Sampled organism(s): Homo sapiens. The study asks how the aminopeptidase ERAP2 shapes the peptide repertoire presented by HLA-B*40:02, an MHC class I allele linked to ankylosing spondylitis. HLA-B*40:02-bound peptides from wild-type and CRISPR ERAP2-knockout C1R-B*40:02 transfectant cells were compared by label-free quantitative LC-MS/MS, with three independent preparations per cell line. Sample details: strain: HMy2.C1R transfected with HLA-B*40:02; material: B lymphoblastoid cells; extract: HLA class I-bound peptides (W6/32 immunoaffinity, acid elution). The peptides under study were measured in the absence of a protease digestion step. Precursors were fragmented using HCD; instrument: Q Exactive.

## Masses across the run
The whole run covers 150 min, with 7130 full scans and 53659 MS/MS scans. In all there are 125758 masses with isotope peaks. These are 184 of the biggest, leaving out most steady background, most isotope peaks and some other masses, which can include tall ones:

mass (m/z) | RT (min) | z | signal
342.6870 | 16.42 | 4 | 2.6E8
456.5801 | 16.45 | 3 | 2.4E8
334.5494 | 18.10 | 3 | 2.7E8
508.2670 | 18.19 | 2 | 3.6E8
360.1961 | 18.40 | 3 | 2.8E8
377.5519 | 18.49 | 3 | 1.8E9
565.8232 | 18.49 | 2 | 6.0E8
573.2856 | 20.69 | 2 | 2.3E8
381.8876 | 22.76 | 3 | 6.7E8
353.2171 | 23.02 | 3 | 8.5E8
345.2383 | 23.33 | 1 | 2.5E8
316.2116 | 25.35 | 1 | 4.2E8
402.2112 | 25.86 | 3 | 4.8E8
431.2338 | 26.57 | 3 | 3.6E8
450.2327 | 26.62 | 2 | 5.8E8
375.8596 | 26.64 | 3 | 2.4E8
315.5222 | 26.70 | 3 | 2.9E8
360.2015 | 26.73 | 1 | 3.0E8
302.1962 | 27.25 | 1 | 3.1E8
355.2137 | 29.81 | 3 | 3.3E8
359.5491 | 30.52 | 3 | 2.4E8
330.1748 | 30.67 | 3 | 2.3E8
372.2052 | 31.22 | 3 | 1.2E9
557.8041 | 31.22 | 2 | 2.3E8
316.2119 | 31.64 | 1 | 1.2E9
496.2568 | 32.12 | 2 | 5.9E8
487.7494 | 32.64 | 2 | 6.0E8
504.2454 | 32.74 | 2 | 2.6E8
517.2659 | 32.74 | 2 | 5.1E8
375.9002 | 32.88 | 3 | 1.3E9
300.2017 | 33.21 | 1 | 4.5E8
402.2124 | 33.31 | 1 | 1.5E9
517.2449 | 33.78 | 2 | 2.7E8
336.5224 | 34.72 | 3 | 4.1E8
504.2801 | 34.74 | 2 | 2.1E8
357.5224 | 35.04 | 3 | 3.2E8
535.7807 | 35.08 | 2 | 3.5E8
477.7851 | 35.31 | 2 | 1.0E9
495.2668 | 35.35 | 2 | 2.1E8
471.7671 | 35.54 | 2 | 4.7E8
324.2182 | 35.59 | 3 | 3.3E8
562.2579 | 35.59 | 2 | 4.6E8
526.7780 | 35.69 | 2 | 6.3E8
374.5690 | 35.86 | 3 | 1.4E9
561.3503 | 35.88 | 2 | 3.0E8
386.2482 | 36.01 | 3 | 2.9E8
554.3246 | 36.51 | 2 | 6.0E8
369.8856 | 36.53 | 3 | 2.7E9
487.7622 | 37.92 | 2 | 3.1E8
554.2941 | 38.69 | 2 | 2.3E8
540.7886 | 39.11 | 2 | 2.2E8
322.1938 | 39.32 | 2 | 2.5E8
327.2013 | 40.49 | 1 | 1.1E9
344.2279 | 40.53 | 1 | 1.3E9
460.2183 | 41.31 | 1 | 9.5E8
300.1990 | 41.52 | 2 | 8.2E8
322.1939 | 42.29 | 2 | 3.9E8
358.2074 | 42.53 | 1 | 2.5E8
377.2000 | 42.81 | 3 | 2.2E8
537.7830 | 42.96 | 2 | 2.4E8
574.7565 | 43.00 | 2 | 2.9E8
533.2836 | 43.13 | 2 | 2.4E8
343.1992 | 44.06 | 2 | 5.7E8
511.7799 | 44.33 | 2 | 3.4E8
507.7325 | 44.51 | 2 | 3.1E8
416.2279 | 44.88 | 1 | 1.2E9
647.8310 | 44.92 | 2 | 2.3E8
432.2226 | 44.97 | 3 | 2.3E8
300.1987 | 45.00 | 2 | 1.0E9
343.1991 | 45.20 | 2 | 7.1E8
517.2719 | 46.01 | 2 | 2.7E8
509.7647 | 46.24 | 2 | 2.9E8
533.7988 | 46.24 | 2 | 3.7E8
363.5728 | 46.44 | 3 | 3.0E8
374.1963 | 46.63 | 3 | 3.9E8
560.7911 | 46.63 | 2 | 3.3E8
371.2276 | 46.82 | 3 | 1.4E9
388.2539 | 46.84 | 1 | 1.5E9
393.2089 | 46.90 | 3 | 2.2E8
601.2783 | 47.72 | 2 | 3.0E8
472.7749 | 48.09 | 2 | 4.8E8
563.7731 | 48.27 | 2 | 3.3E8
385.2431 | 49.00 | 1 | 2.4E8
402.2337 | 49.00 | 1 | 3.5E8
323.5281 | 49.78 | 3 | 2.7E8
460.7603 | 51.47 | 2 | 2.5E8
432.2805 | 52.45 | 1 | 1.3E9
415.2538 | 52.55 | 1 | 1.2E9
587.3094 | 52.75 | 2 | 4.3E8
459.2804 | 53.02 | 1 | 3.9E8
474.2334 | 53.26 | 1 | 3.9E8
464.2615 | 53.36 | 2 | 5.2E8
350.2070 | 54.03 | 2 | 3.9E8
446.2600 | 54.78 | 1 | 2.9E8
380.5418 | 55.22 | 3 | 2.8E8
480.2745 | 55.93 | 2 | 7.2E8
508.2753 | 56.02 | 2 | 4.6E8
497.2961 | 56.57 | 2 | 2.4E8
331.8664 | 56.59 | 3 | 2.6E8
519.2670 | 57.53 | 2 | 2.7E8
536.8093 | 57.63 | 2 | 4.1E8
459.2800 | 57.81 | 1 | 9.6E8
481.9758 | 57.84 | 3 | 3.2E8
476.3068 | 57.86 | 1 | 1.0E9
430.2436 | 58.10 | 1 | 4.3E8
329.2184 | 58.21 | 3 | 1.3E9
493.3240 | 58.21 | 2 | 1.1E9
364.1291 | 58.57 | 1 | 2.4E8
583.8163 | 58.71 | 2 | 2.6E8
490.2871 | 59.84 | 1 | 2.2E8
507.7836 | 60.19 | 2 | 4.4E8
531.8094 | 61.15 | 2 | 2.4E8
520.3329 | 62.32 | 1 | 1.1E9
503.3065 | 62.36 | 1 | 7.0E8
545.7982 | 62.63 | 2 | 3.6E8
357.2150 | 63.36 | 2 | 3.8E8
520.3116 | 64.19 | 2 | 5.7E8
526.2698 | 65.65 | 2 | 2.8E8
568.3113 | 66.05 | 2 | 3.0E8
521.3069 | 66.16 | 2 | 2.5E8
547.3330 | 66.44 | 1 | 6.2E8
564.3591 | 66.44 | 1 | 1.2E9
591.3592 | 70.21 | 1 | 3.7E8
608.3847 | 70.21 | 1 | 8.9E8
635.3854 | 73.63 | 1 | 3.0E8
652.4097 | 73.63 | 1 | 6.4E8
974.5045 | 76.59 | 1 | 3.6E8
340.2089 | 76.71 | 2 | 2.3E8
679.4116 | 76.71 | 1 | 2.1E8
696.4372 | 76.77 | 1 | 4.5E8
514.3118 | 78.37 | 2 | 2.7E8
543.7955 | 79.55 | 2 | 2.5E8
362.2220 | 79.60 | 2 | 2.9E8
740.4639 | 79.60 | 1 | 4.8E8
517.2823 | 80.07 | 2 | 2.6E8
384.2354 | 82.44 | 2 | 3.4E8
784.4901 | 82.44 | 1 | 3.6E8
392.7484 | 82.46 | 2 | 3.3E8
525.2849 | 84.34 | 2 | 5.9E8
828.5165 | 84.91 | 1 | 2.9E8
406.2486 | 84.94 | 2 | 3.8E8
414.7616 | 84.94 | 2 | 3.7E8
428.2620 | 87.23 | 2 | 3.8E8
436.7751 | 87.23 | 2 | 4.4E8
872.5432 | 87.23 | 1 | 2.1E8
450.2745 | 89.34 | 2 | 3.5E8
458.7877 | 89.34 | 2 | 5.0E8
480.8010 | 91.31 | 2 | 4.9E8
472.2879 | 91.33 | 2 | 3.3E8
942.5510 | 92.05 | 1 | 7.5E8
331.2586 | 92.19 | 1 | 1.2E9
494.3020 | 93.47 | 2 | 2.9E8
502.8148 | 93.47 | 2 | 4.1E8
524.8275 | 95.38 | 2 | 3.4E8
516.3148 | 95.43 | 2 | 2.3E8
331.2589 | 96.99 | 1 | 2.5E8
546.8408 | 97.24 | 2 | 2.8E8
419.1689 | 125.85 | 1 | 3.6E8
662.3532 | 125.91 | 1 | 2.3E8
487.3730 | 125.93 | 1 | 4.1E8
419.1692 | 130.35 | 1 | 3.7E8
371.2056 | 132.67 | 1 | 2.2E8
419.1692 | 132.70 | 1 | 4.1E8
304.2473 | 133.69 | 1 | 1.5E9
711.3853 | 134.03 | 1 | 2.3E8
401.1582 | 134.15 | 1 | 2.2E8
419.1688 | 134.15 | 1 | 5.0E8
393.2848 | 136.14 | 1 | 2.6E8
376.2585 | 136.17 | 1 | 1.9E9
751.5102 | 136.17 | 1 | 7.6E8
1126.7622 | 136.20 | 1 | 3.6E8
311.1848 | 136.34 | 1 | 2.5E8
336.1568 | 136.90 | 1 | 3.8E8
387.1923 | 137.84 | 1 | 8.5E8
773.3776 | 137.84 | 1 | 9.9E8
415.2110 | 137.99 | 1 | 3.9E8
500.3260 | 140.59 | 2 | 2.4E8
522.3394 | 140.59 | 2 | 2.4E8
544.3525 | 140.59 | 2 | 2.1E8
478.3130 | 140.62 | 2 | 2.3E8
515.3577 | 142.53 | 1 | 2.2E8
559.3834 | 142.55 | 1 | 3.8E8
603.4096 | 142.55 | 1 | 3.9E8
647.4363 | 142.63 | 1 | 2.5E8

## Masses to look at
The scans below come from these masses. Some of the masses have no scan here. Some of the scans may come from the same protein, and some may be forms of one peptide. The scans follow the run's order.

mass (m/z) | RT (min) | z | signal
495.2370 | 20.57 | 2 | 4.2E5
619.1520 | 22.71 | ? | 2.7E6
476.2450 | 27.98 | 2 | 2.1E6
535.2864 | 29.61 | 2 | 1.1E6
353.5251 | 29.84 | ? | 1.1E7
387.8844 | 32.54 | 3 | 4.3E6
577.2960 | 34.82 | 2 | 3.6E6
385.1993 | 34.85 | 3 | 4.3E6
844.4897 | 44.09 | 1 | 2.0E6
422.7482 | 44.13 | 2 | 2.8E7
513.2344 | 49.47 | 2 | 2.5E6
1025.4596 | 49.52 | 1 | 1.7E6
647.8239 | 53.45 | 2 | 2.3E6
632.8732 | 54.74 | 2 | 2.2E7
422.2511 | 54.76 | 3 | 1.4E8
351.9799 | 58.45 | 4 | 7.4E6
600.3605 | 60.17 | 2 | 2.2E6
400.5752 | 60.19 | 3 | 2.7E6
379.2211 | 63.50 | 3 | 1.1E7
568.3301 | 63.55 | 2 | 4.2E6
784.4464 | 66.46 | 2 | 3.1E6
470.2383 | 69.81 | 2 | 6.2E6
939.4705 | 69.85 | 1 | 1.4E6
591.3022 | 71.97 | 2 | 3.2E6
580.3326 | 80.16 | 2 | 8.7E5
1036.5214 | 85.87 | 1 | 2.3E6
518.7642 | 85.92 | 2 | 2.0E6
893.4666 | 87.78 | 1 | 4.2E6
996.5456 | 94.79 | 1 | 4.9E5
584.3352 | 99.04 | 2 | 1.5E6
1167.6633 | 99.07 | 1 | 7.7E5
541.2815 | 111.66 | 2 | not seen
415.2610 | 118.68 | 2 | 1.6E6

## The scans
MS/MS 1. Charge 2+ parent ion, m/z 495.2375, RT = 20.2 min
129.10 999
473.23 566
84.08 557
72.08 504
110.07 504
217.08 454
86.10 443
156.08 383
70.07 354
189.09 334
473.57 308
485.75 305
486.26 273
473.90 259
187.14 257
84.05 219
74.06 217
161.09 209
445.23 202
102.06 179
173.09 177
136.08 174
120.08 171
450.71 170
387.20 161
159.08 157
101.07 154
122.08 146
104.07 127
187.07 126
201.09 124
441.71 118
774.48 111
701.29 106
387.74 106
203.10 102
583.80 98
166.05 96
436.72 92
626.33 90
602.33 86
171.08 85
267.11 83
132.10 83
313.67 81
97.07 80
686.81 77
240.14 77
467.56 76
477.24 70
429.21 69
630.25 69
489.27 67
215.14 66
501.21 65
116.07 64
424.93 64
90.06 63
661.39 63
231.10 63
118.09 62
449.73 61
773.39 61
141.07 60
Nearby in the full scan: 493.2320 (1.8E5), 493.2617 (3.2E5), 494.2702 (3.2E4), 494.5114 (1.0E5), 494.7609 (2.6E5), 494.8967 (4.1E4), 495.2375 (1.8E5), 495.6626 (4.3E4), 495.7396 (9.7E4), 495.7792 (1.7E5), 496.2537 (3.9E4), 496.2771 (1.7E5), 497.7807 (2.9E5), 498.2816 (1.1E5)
Identified fragments: y1 = 90.06, y2 = 161.09, y5 = 489.27, y6 = 626.33, y6(2+) = 313.67, y7 = 773.39, y7(2+) = 387.20, b2 = 217.08, b4 = 501.21, b5 = 630.25, b6 = 701.29, b8(2+) = 450.71, b8-18(2+) = 441.71, a2 = 189.09, imm E-18 = 84.05, imm K-17 = 84.08, imm E = 102.06, imm H = 110.07, imm F = 120.08
Putative IDs:
* SEFHEAKAA, probability 99%

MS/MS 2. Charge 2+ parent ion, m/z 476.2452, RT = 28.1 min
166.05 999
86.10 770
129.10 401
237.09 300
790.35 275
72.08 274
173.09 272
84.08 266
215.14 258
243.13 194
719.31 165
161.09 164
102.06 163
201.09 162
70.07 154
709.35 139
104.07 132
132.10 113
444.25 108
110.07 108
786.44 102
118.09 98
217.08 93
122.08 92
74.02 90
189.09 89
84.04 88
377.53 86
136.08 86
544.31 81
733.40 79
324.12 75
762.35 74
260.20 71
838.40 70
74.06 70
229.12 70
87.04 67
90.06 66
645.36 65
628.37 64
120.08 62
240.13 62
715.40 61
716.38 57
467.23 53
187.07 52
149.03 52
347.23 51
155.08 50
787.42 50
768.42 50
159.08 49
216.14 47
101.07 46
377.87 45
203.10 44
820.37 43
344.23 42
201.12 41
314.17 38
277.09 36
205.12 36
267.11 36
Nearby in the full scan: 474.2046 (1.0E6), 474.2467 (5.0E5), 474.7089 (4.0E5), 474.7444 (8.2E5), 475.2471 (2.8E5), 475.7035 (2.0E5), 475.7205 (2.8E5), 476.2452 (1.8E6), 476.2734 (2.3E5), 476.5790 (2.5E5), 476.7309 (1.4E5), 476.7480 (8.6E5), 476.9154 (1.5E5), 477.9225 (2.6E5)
Identified fragments: y1 = 166.05, y2 = 237.09, y3 = 324.12, y7 = 709.35, y8 = 838.40, b2 = 243.13, b6 = 628.37, b7 = 715.40, b8 = 786.44, y2-64 = 173.09, y7-64 = 645.36, b8-18 = 768.42, a2 = 215.14, prec-64(2+) = 444.25, prec-18(2+) = 467.23, imm E-18 = 84.04, imm K-17 = 84.08, imm L/I = 86.10, imm E = 102.06
Putative IDs:
* LEKGSLSAM[Oxidation], probability 98%

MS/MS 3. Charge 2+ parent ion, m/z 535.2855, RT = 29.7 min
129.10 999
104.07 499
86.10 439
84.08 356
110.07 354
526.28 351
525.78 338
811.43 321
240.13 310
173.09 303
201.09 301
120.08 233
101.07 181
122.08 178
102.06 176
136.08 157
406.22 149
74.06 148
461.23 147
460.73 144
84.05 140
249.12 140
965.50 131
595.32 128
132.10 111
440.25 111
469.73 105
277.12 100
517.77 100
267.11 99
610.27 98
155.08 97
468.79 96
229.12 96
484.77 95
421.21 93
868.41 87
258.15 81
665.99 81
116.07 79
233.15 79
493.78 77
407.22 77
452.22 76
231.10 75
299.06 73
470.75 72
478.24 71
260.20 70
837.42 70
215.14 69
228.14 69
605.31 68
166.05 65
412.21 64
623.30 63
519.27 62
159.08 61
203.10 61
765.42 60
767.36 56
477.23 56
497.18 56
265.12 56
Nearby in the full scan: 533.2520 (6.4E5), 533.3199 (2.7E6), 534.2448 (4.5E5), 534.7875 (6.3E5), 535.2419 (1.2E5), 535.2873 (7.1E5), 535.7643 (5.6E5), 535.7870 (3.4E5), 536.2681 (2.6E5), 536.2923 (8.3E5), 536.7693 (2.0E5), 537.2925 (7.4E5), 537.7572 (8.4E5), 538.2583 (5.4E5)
Identified fragments: y1 = 132.10, y2 = 233.15, b2 = 267.11, b5 = 595.32, b7 = 837.42, b8(2+) = 469.73, y2-18 = 215.14, b8-18(2+) = 460.73, b8-17(2+) = 461.23, prec-18(2+) = 526.28, imm T = 74.06, imm E-18 = 84.05, imm K-17 = 84.08, imm L/I = 86.10, imm Q = 101.07, imm E = 102.06, imm H = 110.07
Putative IDs:
* HEKLSQNTL, probability 90%

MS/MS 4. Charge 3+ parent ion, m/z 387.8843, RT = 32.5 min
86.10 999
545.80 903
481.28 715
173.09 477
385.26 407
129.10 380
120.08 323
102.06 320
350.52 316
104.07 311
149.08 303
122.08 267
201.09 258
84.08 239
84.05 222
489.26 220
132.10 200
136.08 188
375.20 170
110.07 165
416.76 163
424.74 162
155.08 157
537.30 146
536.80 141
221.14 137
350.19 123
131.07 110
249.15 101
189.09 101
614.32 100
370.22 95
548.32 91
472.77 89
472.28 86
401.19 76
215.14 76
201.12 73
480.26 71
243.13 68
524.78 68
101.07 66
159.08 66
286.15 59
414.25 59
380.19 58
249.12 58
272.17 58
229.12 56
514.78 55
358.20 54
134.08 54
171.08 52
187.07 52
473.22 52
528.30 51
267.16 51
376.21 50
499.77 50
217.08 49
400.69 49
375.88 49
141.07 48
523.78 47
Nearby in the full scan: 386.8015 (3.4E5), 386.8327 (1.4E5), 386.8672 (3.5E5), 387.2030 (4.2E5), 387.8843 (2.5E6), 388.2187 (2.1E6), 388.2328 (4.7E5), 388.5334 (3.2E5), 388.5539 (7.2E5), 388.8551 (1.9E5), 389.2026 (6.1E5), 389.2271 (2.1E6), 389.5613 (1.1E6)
Identified fragments: y1 = 132.10, y3 = 385.26, y4 = 548.32, y6(2+) = 416.76, y7(2+) = 481.28, y8(2+) = 545.80, b2 = 201.09, b5 = 614.32, y7-18(2+) = 472.28, y7-17(2+) = 472.77, y8-18(2+) = 536.80, y8-17(2+) = 537.30, b6-18(2+) = 380.19, a2 = 173.09, int ER = 286.15, imm E-18 = 84.05, imm K-17 = 84.08, imm L/I = 86.10, imm E = 102.06, imm Y = 136.08
Putative IDs:
* AEERKYPRL, probability 99%

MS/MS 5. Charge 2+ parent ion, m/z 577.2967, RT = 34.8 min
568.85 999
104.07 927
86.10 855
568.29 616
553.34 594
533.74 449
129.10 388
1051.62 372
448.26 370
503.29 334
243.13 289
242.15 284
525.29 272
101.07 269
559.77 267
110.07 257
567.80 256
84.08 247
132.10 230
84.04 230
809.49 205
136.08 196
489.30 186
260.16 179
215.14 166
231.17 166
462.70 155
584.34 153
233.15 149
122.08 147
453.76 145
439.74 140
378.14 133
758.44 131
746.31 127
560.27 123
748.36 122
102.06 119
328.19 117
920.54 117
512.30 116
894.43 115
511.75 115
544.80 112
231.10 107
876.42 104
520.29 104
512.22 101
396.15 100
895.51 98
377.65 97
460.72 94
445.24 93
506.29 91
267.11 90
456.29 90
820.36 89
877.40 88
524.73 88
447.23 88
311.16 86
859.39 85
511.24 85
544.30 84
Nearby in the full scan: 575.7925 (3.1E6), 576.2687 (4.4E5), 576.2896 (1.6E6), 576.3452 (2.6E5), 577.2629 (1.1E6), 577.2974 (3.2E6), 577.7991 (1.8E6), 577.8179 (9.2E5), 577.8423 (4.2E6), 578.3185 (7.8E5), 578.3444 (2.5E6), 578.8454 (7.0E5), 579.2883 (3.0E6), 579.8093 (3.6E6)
Identified fragments: y1 = 132.10, y2 = 260.16, y6 = 758.44, y7 = 895.51, y7(2+) = 448.26, b3 = 396.15, b7 = 894.43, b8(2+) = 511.75, y2-18 = 242.15, y2-17 = 243.13, y7-17(2+) = 439.74, b3-18 = 378.14, b6-18 = 748.36, b7-18 = 876.42, b7-17 = 877.40, a1 = 102.06, a2 = 231.10, prec-18(2+) = 568.29, imm E-18 = 84.04, imm K-17 = 84.08, imm L/I = 86.10, imm Q = 101.07, imm H = 110.07
Putative IDs:
* EEHEKLQQL, probability 99%

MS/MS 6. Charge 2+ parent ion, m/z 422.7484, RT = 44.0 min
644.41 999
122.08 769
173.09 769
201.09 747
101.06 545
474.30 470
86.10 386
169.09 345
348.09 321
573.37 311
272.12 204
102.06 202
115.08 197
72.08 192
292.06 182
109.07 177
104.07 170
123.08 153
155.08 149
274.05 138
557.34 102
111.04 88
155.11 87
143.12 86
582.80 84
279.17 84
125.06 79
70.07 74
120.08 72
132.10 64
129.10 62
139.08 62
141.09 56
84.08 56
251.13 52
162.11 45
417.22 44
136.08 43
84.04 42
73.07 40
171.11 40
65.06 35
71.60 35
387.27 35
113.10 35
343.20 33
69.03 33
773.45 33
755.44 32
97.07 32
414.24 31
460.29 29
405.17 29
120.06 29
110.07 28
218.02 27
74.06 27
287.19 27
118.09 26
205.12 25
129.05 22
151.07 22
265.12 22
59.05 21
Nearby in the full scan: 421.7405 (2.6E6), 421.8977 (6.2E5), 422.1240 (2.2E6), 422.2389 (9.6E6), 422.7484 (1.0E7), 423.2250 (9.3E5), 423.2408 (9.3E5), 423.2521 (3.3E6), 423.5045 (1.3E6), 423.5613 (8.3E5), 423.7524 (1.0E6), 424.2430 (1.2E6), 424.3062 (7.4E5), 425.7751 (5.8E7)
Identified fragments: y1 = 132.10, y3 = 387.27, y4 = 474.30, y5 = 573.37, y5(2+) = 287.19, y6 = 644.41, y7 = 773.45, b2 = 201.09, b3 = 272.12, y7-18 = 755.44, a2 = 173.09, int AV-28 = 143.12, int AV = 171.11, int AVSR = 414.24, imm V = 72.08, imm E-18 = 84.04, imm L/I = 86.10, imm E = 102.06
Putative IDs:
* AEAVSRVL, probability 99%

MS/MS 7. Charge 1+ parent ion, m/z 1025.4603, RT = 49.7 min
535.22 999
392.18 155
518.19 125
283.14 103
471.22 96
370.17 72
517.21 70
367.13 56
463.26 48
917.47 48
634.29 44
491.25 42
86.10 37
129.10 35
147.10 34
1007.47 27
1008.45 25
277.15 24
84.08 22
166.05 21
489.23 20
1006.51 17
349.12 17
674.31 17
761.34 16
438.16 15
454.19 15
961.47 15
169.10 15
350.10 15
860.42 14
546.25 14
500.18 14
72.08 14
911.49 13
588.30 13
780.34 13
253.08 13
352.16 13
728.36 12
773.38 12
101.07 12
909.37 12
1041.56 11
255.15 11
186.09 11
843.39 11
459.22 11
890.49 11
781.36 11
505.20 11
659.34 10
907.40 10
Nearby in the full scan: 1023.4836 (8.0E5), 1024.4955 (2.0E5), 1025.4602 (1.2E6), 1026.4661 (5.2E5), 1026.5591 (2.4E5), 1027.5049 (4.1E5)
Identified fragments: y1 = 166.05, y2 = 253.08, y3 = 367.13, y4 = 438.16, y5 = 535.22, y6 = 634.29, b2 = 277.15, b3 = 392.18, b4 = 491.25, b5 = 588.30, b6 = 659.34, b7 = 773.38, b8 = 860.42, y3-18 = 349.12, y5-64 = 471.22, y5-18 = 517.21, y5-17 = 518.19, b8-17 = 843.39, a4 = 463.26, int PA = 169.10, int AN = 186.09, int PAN = 283.14, int PANS = 370.17, imm V = 72.08, imm L/I = 86.10
Putative IDs:
* LYDVPANSM[Oxidation], probability 99%

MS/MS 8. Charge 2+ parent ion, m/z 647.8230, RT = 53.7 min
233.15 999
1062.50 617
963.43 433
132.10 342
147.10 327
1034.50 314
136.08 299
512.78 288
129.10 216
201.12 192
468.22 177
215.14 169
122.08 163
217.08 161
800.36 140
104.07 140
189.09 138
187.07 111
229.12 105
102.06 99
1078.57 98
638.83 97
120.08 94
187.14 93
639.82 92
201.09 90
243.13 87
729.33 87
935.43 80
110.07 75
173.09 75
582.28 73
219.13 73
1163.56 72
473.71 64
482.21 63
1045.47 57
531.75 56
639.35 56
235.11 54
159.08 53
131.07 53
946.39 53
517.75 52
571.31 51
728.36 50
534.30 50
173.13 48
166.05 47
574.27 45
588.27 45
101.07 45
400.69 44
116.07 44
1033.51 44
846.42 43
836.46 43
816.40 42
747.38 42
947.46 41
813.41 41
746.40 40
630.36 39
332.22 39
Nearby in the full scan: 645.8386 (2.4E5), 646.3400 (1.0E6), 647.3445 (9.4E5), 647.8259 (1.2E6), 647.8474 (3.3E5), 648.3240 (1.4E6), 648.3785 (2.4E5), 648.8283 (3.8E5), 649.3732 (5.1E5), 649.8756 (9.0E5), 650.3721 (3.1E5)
Identified fragments: y1 = 132.10, y2 = 233.15, y3 = 332.22, y7 = 836.46, y9 = 1078.57, b2 = 217.08, b6 = 729.33, b7 = 800.36, b7(2+) = 400.69, b8 = 963.43, b8(2+) = 482.21, b9 = 1062.50, b9(2+) = 531.75, b10 = 1163.56, b10(2+) = 582.28, y2-18 = 215.14, b8-17(2+) = 473.71, b9-17 = 1045.47, a2 = 189.09, a8 = 935.43, a9 = 1034.50, int VT-28 = 173.13, int VT = 201.12, int AY = 235.11, imm Q = 101.07, imm E = 102.06, imm Y = 136.08
Putative IDs:
* SENQNRAYVTL, probability 99%

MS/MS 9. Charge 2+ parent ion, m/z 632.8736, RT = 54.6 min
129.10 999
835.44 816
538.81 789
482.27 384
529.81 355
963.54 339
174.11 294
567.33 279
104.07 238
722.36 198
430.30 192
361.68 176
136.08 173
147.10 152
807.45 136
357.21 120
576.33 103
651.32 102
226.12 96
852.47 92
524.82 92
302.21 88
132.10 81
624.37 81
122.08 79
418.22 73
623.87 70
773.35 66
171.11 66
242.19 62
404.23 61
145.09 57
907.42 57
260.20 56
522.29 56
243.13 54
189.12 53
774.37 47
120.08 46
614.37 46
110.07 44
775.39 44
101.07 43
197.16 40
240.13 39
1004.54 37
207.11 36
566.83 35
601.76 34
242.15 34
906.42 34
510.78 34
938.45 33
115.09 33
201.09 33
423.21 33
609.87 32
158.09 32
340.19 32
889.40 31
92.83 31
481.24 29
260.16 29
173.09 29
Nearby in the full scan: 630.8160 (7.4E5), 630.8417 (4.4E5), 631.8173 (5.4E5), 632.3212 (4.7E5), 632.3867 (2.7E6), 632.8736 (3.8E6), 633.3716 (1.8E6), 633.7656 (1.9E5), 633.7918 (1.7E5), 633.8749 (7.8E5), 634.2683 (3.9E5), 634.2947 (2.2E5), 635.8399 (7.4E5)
Identified fragments: y1 = 132.10, y2 = 189.12, y3 = 302.21, y4 = 430.30, b3 = 423.21, b5 = 651.32, b6 = 722.36, b6(2+) = 361.68, b7 = 835.44, b7(2+) = 418.22, b8 = 963.54, b8(2+) = 482.27, b9(2+) = 538.81, b10(2+) = 567.33, y2-18 = 171.11, b9-18(2+) = 529.81, a7 = 807.45, prec-18(2+) = 623.87, int EA-28 = 173.09, int EA = 201.09, int IK = 242.19, imm H = 110.07
Putative IDs:
* REHVEAIKIGL, probability 99%

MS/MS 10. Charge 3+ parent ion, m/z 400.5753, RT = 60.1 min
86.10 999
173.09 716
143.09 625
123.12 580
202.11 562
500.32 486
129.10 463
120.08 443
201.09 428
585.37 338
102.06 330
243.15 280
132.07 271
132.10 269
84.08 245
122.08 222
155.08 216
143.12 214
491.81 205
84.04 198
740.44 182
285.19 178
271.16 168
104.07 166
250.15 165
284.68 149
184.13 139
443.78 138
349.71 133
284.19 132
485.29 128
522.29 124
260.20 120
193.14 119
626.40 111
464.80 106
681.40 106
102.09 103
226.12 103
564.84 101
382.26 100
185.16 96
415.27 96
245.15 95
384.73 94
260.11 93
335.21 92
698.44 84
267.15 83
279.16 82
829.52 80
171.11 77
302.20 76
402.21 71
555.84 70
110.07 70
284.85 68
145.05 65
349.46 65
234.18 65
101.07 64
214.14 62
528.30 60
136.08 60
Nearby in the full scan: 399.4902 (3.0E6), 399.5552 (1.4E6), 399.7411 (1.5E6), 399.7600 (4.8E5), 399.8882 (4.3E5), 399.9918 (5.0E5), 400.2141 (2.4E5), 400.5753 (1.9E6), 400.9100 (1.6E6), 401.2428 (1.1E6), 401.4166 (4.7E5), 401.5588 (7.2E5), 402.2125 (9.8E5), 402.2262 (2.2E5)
Against scan 6, the neutral mass is about 355.22 Da heavier. The peaks in common include that scan's b2 and y1. Moved by the same mass, divided by the ion's charge: that scan's y4 to 829.52 (y7 here), y5(2+) to 464.80 (y8(2+) here).
Identified fragments: y1 = 132.10, y2 = 260.20, y7 = 829.52, y7(2+) = 415.27, y8(2+) = 464.80, y9(2+) = 500.32, y10(2+) = 564.84, b2 = 201.09, y5-17(2+) = 285.19, y9-17(2+) = 491.81, y10-18(2+) = 555.84, a2 = 173.09, imm E-18 = 84.04, imm K-17 = 84.08, imm L/I = 86.10, imm E = 102.06
Putative IDs:
* AEAVSRVLNKL, probability 99%

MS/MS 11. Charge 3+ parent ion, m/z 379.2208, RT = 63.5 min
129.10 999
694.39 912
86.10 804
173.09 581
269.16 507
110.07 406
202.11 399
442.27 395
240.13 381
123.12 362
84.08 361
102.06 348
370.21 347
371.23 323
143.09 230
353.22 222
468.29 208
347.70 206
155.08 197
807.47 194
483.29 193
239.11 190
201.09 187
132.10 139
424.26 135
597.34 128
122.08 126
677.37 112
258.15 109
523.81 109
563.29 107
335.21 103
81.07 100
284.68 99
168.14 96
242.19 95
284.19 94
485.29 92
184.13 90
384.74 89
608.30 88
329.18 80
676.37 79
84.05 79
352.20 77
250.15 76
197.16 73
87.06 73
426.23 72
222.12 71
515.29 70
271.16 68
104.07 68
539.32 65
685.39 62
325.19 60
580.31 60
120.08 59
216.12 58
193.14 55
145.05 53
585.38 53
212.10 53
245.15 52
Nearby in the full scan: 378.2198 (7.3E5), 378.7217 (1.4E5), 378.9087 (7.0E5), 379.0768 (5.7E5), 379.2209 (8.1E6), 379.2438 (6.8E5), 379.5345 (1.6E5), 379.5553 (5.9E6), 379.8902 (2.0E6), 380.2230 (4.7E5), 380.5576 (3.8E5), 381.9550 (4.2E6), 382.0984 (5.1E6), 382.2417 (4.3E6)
Identified fragments: y1 = 132.10, y2 = 269.16, y3 = 370.21, y4 = 483.29, y5 = 597.34, y6 = 694.39, y6(2+) = 347.70, y7 = 807.47, y8(2+) = 468.29, b2 = 201.09, b3 = 329.18, b4 = 442.27, b5 = 539.32, y3-18 = 352.20, y5-17 = 580.31, y6-18 = 676.37, y6-17 = 677.37, y9-18(2+) = 523.81, b4-18 = 424.26, a2 = 173.09, int PN = 212.10, int TH = 239.11, int EK-18 = 240.13, int KL = 242.19, int EK = 258.15, int LPN = 325.19, int EKL-18 = 353.22, int EKL = 371.23, int PNLT = 426.23, int PNLTH = 563.29, imm E-18 = 84.05, imm K-17 = 84.08, imm L/I = 86.10, imm N = 87.06, imm E = 102.06, imm H = 110.07
Putative IDs:
* AEKLPNLTHL, probability 99%

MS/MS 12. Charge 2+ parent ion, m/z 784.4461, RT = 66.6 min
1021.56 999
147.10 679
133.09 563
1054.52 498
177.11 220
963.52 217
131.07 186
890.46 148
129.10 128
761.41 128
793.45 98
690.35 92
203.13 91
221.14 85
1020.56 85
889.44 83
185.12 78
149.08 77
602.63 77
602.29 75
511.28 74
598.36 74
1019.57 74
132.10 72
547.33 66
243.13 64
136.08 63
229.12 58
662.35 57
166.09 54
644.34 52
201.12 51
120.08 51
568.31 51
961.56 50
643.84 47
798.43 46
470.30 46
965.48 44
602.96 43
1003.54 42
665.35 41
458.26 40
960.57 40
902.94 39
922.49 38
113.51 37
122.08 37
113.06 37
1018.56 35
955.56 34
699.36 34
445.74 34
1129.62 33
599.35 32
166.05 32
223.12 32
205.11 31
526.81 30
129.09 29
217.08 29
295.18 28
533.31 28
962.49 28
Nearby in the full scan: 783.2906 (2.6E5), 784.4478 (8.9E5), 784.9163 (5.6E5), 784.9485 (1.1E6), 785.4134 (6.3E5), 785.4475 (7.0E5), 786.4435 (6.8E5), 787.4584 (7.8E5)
Identified fragments: none made
Putative IDs: no peptide assigned

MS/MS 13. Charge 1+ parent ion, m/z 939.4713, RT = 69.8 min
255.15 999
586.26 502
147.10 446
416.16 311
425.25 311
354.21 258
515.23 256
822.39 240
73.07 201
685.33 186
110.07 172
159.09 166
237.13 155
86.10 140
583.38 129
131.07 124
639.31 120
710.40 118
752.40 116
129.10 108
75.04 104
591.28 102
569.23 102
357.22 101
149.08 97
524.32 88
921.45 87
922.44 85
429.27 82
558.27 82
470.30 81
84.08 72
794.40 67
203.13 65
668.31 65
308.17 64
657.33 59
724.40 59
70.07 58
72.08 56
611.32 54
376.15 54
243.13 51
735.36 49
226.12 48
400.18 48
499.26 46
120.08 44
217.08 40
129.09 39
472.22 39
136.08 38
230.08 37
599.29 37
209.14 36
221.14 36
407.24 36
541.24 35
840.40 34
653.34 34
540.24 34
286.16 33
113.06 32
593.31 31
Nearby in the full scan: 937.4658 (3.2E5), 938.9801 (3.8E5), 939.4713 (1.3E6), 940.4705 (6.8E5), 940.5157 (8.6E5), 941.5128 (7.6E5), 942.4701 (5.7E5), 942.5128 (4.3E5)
Identified fragments: y2 = 255.15, y3 = 354.21, y4 = 425.25, y5 = 524.32, y6 = 710.40, b2 = 230.08, b3 = 416.16, b4 = 515.23, b5 = 586.26, b6 = 685.33, b7 = 822.39, y2-18 = 237.13, b5-17 = 569.23, b6-17 = 668.31, a5 = 558.27, a6 = 657.33, a7 = 794.40, prec-18 = 921.45, prec-17 = 922.44, int WV = 286.16, int AVH = 308.17, int DWVA = 472.22, imm V = 72.08, imm H = 110.07, imm W = 159.09
Putative IDs:
* NDWVAVHV, probability 99%

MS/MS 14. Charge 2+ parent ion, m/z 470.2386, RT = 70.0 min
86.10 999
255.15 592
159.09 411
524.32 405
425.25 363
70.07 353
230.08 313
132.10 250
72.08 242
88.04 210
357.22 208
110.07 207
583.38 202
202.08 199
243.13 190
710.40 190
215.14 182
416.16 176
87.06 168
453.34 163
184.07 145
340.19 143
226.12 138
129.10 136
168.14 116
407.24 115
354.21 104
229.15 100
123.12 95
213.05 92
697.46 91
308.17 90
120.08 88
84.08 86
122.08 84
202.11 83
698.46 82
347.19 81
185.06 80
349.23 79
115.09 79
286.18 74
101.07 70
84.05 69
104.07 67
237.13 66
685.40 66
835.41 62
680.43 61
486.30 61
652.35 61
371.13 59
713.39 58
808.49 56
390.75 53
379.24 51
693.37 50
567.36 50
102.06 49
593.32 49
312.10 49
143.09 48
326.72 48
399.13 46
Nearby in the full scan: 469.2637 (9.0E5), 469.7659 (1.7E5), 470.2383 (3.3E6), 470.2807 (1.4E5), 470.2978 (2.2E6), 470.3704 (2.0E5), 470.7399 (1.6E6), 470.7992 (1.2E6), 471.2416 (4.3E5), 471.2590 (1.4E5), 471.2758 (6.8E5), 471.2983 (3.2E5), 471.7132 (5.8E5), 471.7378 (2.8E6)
The same neutral mass as scan 13, in a different charge state and at about the same time. The peaks in common include scan 13's b2, b3, y2, y3, y4, y5 and y6.
Identified fragments: y2 = 255.15, y3 = 354.21, y4 = 425.25, y5 = 524.32, y6 = 710.40, b2 = 230.08, b3 = 416.16, y2-18 = 237.13, y4-18 = 407.24, b2-17 = 213.05, b3-17 = 399.13, a1 = 87.06, a2 = 202.08, int AVH = 308.17, imm V = 72.08, imm D = 88.04, imm H = 110.07, imm W = 159.09
Putative IDs:
* NDWVAVHV, probability 99%

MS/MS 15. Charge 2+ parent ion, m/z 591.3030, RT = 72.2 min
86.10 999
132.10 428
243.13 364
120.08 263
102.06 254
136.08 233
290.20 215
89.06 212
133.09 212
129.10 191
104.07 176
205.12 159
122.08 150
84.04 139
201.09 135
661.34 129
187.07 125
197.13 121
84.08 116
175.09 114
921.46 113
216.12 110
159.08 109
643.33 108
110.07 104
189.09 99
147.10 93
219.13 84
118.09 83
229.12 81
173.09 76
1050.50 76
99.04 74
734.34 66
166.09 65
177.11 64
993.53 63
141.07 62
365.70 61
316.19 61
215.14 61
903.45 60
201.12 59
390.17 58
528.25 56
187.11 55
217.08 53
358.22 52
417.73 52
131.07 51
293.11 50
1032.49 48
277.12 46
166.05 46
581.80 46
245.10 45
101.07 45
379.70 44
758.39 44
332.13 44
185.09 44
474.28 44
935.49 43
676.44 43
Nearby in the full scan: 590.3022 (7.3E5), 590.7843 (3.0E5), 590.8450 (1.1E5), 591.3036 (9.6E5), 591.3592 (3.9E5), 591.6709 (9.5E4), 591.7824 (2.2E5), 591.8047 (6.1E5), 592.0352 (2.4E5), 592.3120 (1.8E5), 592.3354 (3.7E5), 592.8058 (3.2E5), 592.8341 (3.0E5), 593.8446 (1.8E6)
Identified fragments: none made
Putative IDs: unidentified

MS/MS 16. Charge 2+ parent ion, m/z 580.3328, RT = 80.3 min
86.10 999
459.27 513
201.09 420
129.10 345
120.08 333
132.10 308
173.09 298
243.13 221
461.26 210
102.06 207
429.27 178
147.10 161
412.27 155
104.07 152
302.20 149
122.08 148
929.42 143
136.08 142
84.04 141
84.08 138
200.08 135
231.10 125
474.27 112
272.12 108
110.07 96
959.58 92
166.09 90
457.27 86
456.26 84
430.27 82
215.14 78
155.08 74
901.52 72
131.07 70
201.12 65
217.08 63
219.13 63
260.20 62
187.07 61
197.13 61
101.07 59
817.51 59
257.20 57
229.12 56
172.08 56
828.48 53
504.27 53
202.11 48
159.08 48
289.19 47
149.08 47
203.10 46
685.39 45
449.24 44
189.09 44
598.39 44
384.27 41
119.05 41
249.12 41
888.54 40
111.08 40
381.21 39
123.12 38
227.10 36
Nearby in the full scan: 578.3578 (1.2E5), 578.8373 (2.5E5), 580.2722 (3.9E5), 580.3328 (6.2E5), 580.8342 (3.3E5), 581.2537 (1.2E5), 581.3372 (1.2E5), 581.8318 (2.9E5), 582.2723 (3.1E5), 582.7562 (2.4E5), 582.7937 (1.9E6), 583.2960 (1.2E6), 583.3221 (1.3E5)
Identified fragments: y1 = 132.10, y7 = 817.51, y8 = 888.54, y9 = 959.58, b2 = 201.09, b3 = 272.12, b7 = 685.39, y2-18 = 243.13, y4-18 = 457.27, a2 = 173.09, imm E-18 = 84.04, imm K-17 = 84.08, imm L/I = 86.10, imm E = 102.06
Putative IDs:
* AEAATKILTEL, probability 99%

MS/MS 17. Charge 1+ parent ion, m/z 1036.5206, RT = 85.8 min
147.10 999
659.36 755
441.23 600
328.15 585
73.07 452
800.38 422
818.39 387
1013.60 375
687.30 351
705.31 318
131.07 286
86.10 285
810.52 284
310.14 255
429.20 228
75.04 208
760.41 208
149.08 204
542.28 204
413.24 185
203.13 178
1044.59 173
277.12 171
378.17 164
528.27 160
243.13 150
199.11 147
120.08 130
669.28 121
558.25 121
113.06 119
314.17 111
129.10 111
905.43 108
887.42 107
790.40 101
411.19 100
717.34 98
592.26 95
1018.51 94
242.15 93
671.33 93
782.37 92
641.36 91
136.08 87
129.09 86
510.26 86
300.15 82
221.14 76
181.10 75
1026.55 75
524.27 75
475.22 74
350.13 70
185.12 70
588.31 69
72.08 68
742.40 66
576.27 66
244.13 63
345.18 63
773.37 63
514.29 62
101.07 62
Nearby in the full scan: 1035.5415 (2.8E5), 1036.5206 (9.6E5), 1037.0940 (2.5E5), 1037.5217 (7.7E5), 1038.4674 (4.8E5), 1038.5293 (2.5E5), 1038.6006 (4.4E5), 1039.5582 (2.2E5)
Identified fragments: y6 = 659.36, y7 = 760.41, b2 = 277.12, b3 = 378.17, b4 = 475.22, b5 = 576.27, b6 = 705.31, b7 = 818.39, b8 = 905.43, y6-18 = 641.36, y7-18 = 742.40, b5-18 = 558.25, b6-18 = 687.30, b7-18 = 800.38, b8-18 = 887.42, a7 = 790.40, prec-18 = 1018.51, int TPT = 300.15, int ETP-18 = 310.14, int ETP = 328.15, int ETPT = 429.20, int PTEI = 441.23, int PTEIS = 528.27, imm L/I = 86.10, imm F = 120.08
Putative IDs:
* FETPTEISL, probability 99%

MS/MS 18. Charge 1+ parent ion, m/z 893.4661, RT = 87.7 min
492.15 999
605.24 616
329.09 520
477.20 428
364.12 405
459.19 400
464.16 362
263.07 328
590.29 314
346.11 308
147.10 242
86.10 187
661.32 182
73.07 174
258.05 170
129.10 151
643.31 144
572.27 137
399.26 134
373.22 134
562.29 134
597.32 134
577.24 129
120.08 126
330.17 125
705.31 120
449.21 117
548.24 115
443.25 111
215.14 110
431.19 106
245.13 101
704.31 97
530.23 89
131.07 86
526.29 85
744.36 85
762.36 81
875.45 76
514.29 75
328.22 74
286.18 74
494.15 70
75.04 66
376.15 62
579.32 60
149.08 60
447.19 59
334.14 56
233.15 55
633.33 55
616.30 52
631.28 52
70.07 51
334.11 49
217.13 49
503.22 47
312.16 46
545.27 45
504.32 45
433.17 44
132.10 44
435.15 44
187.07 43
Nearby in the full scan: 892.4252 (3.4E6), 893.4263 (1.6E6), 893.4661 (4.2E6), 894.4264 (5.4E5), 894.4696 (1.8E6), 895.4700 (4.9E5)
Identified fragments: y1 = 132.10, y2 = 233.15, b2 = 263.07, b3 = 364.12, b4 = 477.20, b5 = 590.29, b6 = 661.32, y2-18 = 215.14, y3-18 = 286.18, y4-18 = 399.26, b4-18 = 459.19, b5-64 = 526.29, b5-18 = 572.27, b6-64 = 597.32, b6-18 = 643.31, b7-18 = 744.36, a4 = 449.21, a5 = 562.29, a6 = 633.33, prec-18 = 875.45, int DTL-18 = 312.16, int TLL = 328.22, int DTL = 330.17, int DTLL = 443.25, imm L/I = 86.10
Putative IDs:
* M[Oxidation]DTLLATL, probability 99%

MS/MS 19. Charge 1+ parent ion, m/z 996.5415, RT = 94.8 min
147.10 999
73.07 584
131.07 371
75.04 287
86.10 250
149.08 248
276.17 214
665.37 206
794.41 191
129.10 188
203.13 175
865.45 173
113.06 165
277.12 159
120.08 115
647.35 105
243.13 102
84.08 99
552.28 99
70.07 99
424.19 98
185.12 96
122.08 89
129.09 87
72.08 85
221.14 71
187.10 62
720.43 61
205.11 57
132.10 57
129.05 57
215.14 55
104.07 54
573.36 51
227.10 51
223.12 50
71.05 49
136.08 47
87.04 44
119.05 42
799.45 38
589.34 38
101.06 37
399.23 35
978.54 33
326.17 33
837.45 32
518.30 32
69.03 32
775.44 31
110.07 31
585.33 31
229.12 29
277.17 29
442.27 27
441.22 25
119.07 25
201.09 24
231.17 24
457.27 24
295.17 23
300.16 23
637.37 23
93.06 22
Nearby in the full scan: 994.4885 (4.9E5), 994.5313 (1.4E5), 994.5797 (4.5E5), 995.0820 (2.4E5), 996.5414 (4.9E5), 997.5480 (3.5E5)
Identified fragments: y1 = 132.10, y5 = 573.36, y6 = 720.43, b2 = 277.12, b3 = 424.19, b4 = 552.28, b5 = 665.37, b6 = 794.41, b7 = 865.45, b5-18 = 647.35, a5 = 637.37, a7 = 837.45, prec-18 = 978.54, int KLEA = 442.27, imm K-17 = 84.08, imm L/I = 86.10, imm F = 120.08
Putative IDs:
* FEFKLEAL, probability 99%

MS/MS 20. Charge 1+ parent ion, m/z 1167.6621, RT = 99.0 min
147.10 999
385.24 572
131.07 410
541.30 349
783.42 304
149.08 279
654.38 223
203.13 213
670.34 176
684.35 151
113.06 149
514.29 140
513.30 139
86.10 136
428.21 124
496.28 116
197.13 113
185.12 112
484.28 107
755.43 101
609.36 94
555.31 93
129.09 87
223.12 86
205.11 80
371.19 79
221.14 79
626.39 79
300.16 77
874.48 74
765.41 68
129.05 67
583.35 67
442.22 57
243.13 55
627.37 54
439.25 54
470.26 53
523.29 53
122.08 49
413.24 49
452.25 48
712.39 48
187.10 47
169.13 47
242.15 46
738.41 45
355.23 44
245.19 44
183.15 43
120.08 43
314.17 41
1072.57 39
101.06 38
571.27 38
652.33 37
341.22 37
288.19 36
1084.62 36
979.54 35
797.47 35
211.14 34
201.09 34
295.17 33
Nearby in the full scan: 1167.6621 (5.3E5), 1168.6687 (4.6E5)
Identified fragments: y3 = 288.19, y4 = 385.24, y5 = 514.29, y6 = 627.37, y8 = 797.47, b2 = 201.09, b3 = 300.16, b4 = 371.19, b5 = 428.21, b6 = 541.30, b7 = 654.38, b8 = 783.42, b10 = 979.54, y6-18 = 609.36, b6-18 = 523.29, b8-18 = 765.41, a6 = 513.30, a7 = 626.39, a8 = 755.43, int AGI = 242.15, int VAGI = 341.22, int AGIL = 355.23, int GILE = 413.24, int LEPV = 439.25, imm L/I = 86.10
Putative IDs:
* AEVAGILEPVGL, probability 99%

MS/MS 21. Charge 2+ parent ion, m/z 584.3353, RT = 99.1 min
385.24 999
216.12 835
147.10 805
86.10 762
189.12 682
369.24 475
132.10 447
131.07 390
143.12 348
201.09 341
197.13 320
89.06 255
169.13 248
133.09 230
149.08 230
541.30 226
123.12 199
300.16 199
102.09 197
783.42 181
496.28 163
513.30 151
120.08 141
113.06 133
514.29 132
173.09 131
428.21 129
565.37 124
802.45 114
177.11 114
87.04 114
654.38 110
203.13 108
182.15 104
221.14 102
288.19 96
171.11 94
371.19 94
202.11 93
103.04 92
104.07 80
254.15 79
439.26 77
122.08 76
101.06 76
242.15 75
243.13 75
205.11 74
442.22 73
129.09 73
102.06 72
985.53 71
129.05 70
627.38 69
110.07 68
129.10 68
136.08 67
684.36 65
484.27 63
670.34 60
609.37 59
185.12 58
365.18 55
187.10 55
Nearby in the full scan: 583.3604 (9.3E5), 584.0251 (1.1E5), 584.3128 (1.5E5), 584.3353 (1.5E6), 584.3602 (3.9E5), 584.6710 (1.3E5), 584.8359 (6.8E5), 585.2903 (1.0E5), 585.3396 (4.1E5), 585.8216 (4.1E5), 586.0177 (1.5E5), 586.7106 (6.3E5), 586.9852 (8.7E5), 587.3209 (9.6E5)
The same neutral mass as scan 20, at another charge and at about the same time. Shared peaks include that scan's b5, b6, b7, b8, y3, y4, y5 and y6.
Identified fragments: y1 = 132.10, y2 = 189.12, y3 = 288.19, y4 = 385.24, y5 = 514.29, y6 = 627.38, b2 = 201.09, b3 = 300.16, b4 = 371.19, b5 = 428.21, b6 = 541.30, b7 = 654.38, b8 = 783.42, y2-18 = 171.11, y5-18 = 496.28, y6-18 = 609.37, a2 = 173.09, a6 = 513.30, int AGI = 242.15, int PVG = 254.15, int LEPV = 439.26, imm L/I = 86.10, imm E = 102.06
Putative IDs:
* AEVAGILEPVGL, probability 99%

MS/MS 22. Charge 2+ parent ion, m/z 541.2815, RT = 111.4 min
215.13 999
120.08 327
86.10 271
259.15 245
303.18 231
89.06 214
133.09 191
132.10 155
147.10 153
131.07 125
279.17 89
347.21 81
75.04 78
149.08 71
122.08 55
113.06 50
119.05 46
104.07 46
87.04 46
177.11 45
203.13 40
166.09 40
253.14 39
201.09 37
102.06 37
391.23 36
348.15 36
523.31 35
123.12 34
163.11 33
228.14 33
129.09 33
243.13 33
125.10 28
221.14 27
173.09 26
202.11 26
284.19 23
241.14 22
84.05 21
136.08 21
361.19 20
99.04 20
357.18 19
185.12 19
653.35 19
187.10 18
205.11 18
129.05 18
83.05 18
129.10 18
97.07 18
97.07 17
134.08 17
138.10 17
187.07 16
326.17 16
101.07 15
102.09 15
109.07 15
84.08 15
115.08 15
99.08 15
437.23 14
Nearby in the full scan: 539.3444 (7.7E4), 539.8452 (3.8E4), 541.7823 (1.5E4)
Identified fragments: y1 = 132.10, y2 = 279.17, b2 = 201.09, b3 = 348.15, a2 = 173.09, int NLE = 357.18, int FVN = 361.19, imm E-18 = 84.05, imm L/I = 86.10, imm E = 102.06, imm F = 120.08
Putative IDs:
* AEFVNLEFL, probability 80%
* other, probability 20%

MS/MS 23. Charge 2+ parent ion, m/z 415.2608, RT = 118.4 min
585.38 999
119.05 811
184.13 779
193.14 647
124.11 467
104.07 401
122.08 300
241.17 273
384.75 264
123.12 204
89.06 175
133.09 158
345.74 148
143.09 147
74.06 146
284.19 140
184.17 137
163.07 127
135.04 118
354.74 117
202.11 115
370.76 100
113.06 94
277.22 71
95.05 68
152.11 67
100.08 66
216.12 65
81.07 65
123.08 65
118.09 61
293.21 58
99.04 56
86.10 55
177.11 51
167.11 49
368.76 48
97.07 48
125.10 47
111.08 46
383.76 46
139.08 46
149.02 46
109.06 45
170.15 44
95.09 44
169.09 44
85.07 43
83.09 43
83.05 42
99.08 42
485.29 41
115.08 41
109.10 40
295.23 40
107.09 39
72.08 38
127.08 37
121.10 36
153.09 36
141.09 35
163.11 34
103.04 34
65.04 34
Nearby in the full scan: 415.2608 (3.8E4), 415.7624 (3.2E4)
Identified fragments: none made
Putative IDs: unknown

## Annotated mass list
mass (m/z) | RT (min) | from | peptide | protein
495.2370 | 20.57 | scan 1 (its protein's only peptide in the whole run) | SEFHEAKAA | NEXMIF (rests on one peptide)
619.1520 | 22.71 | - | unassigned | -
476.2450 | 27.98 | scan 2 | LEKGSLSAM[Oxidation] | GSTK1
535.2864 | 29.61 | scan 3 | HEKLSQNTL | CPLANE1
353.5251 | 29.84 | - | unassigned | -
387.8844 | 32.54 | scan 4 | AEERKYPRL | CPLANE1
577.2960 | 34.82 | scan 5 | EEHEKLQQL | RRP36
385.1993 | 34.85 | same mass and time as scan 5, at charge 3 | EEHEKLQQL | RRP36
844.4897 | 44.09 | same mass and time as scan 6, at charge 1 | AEAVSRVL | ATOX1
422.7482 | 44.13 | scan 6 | AEAVSRVL | ATOX1
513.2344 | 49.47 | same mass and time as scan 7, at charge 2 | LYDVPANSM[Oxidation] | BUB3
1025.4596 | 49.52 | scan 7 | LYDVPANSM[Oxidation] | BUB3
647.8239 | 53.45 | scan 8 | SENQNRAYVTL | ZBED1
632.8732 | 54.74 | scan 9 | REHVEAIKIGL | ZWINT
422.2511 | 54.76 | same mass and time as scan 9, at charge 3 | REHVEAIKIGL | ZWINT
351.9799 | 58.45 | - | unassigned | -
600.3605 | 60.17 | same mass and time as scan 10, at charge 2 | AEAVSRVLNKL | ATOX1
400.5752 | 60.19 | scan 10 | AEAVSRVLNKL | ATOX1
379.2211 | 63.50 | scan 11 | AEKLPNLTHL | ANP32B
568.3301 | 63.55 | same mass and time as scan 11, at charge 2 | AEKLPNLTHL | ANP32B
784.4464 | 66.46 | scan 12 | unassigned | -
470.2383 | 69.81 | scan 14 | NDWVAVHV | MOB3A (or a close relative)
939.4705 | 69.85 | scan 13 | NDWVAVHV | MOB3A (or a close relative)
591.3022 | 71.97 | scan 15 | unassigned | -
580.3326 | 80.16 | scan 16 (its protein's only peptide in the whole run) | AEAATKILTEL | MAP7D3 (rests on one peptide)
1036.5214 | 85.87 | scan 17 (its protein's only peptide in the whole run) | FETPTEISL | CAMK4 (rests on one peptide)
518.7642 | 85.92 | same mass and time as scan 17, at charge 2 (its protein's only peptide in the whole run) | FETPTEISL | CAMK4 (rests on one peptide)
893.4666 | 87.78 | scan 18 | M[Oxidation]DTLLATL | ATOX1
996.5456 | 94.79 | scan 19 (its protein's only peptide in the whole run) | FEFKLEAL | FAM120B (rests on one peptide)
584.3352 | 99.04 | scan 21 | AEVAGILEPVGL | ZWINT
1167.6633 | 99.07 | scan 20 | AEVAGILEPVGL | ZWINT
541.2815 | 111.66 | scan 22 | AEFVNLEFL (uncertain) | ANP32B, if the peptide is right
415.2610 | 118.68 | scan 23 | unassigned | -

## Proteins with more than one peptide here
- Scans 3 and 4: 2 peptides of Ciliogenesis and planar polarity effector 1 (CPLANE1, Q9H799). These scans cover residues 1527-1535 and 2391-2399 of its 3197 residues.
- Scans 6, 10 and 18: 3 peptides of Copper transport protein ATOX1 (ATOX1, O00244). These scans cover residues 16-26 and 48-55 of its 68 residues.
- Scans 9, 20 and 21: 2 peptides of Outer kinetochore KNL1 complex subunit ZWINT (ZWINT, O95229). These scans cover residues 17-28 and 104-114 of its 277 residues.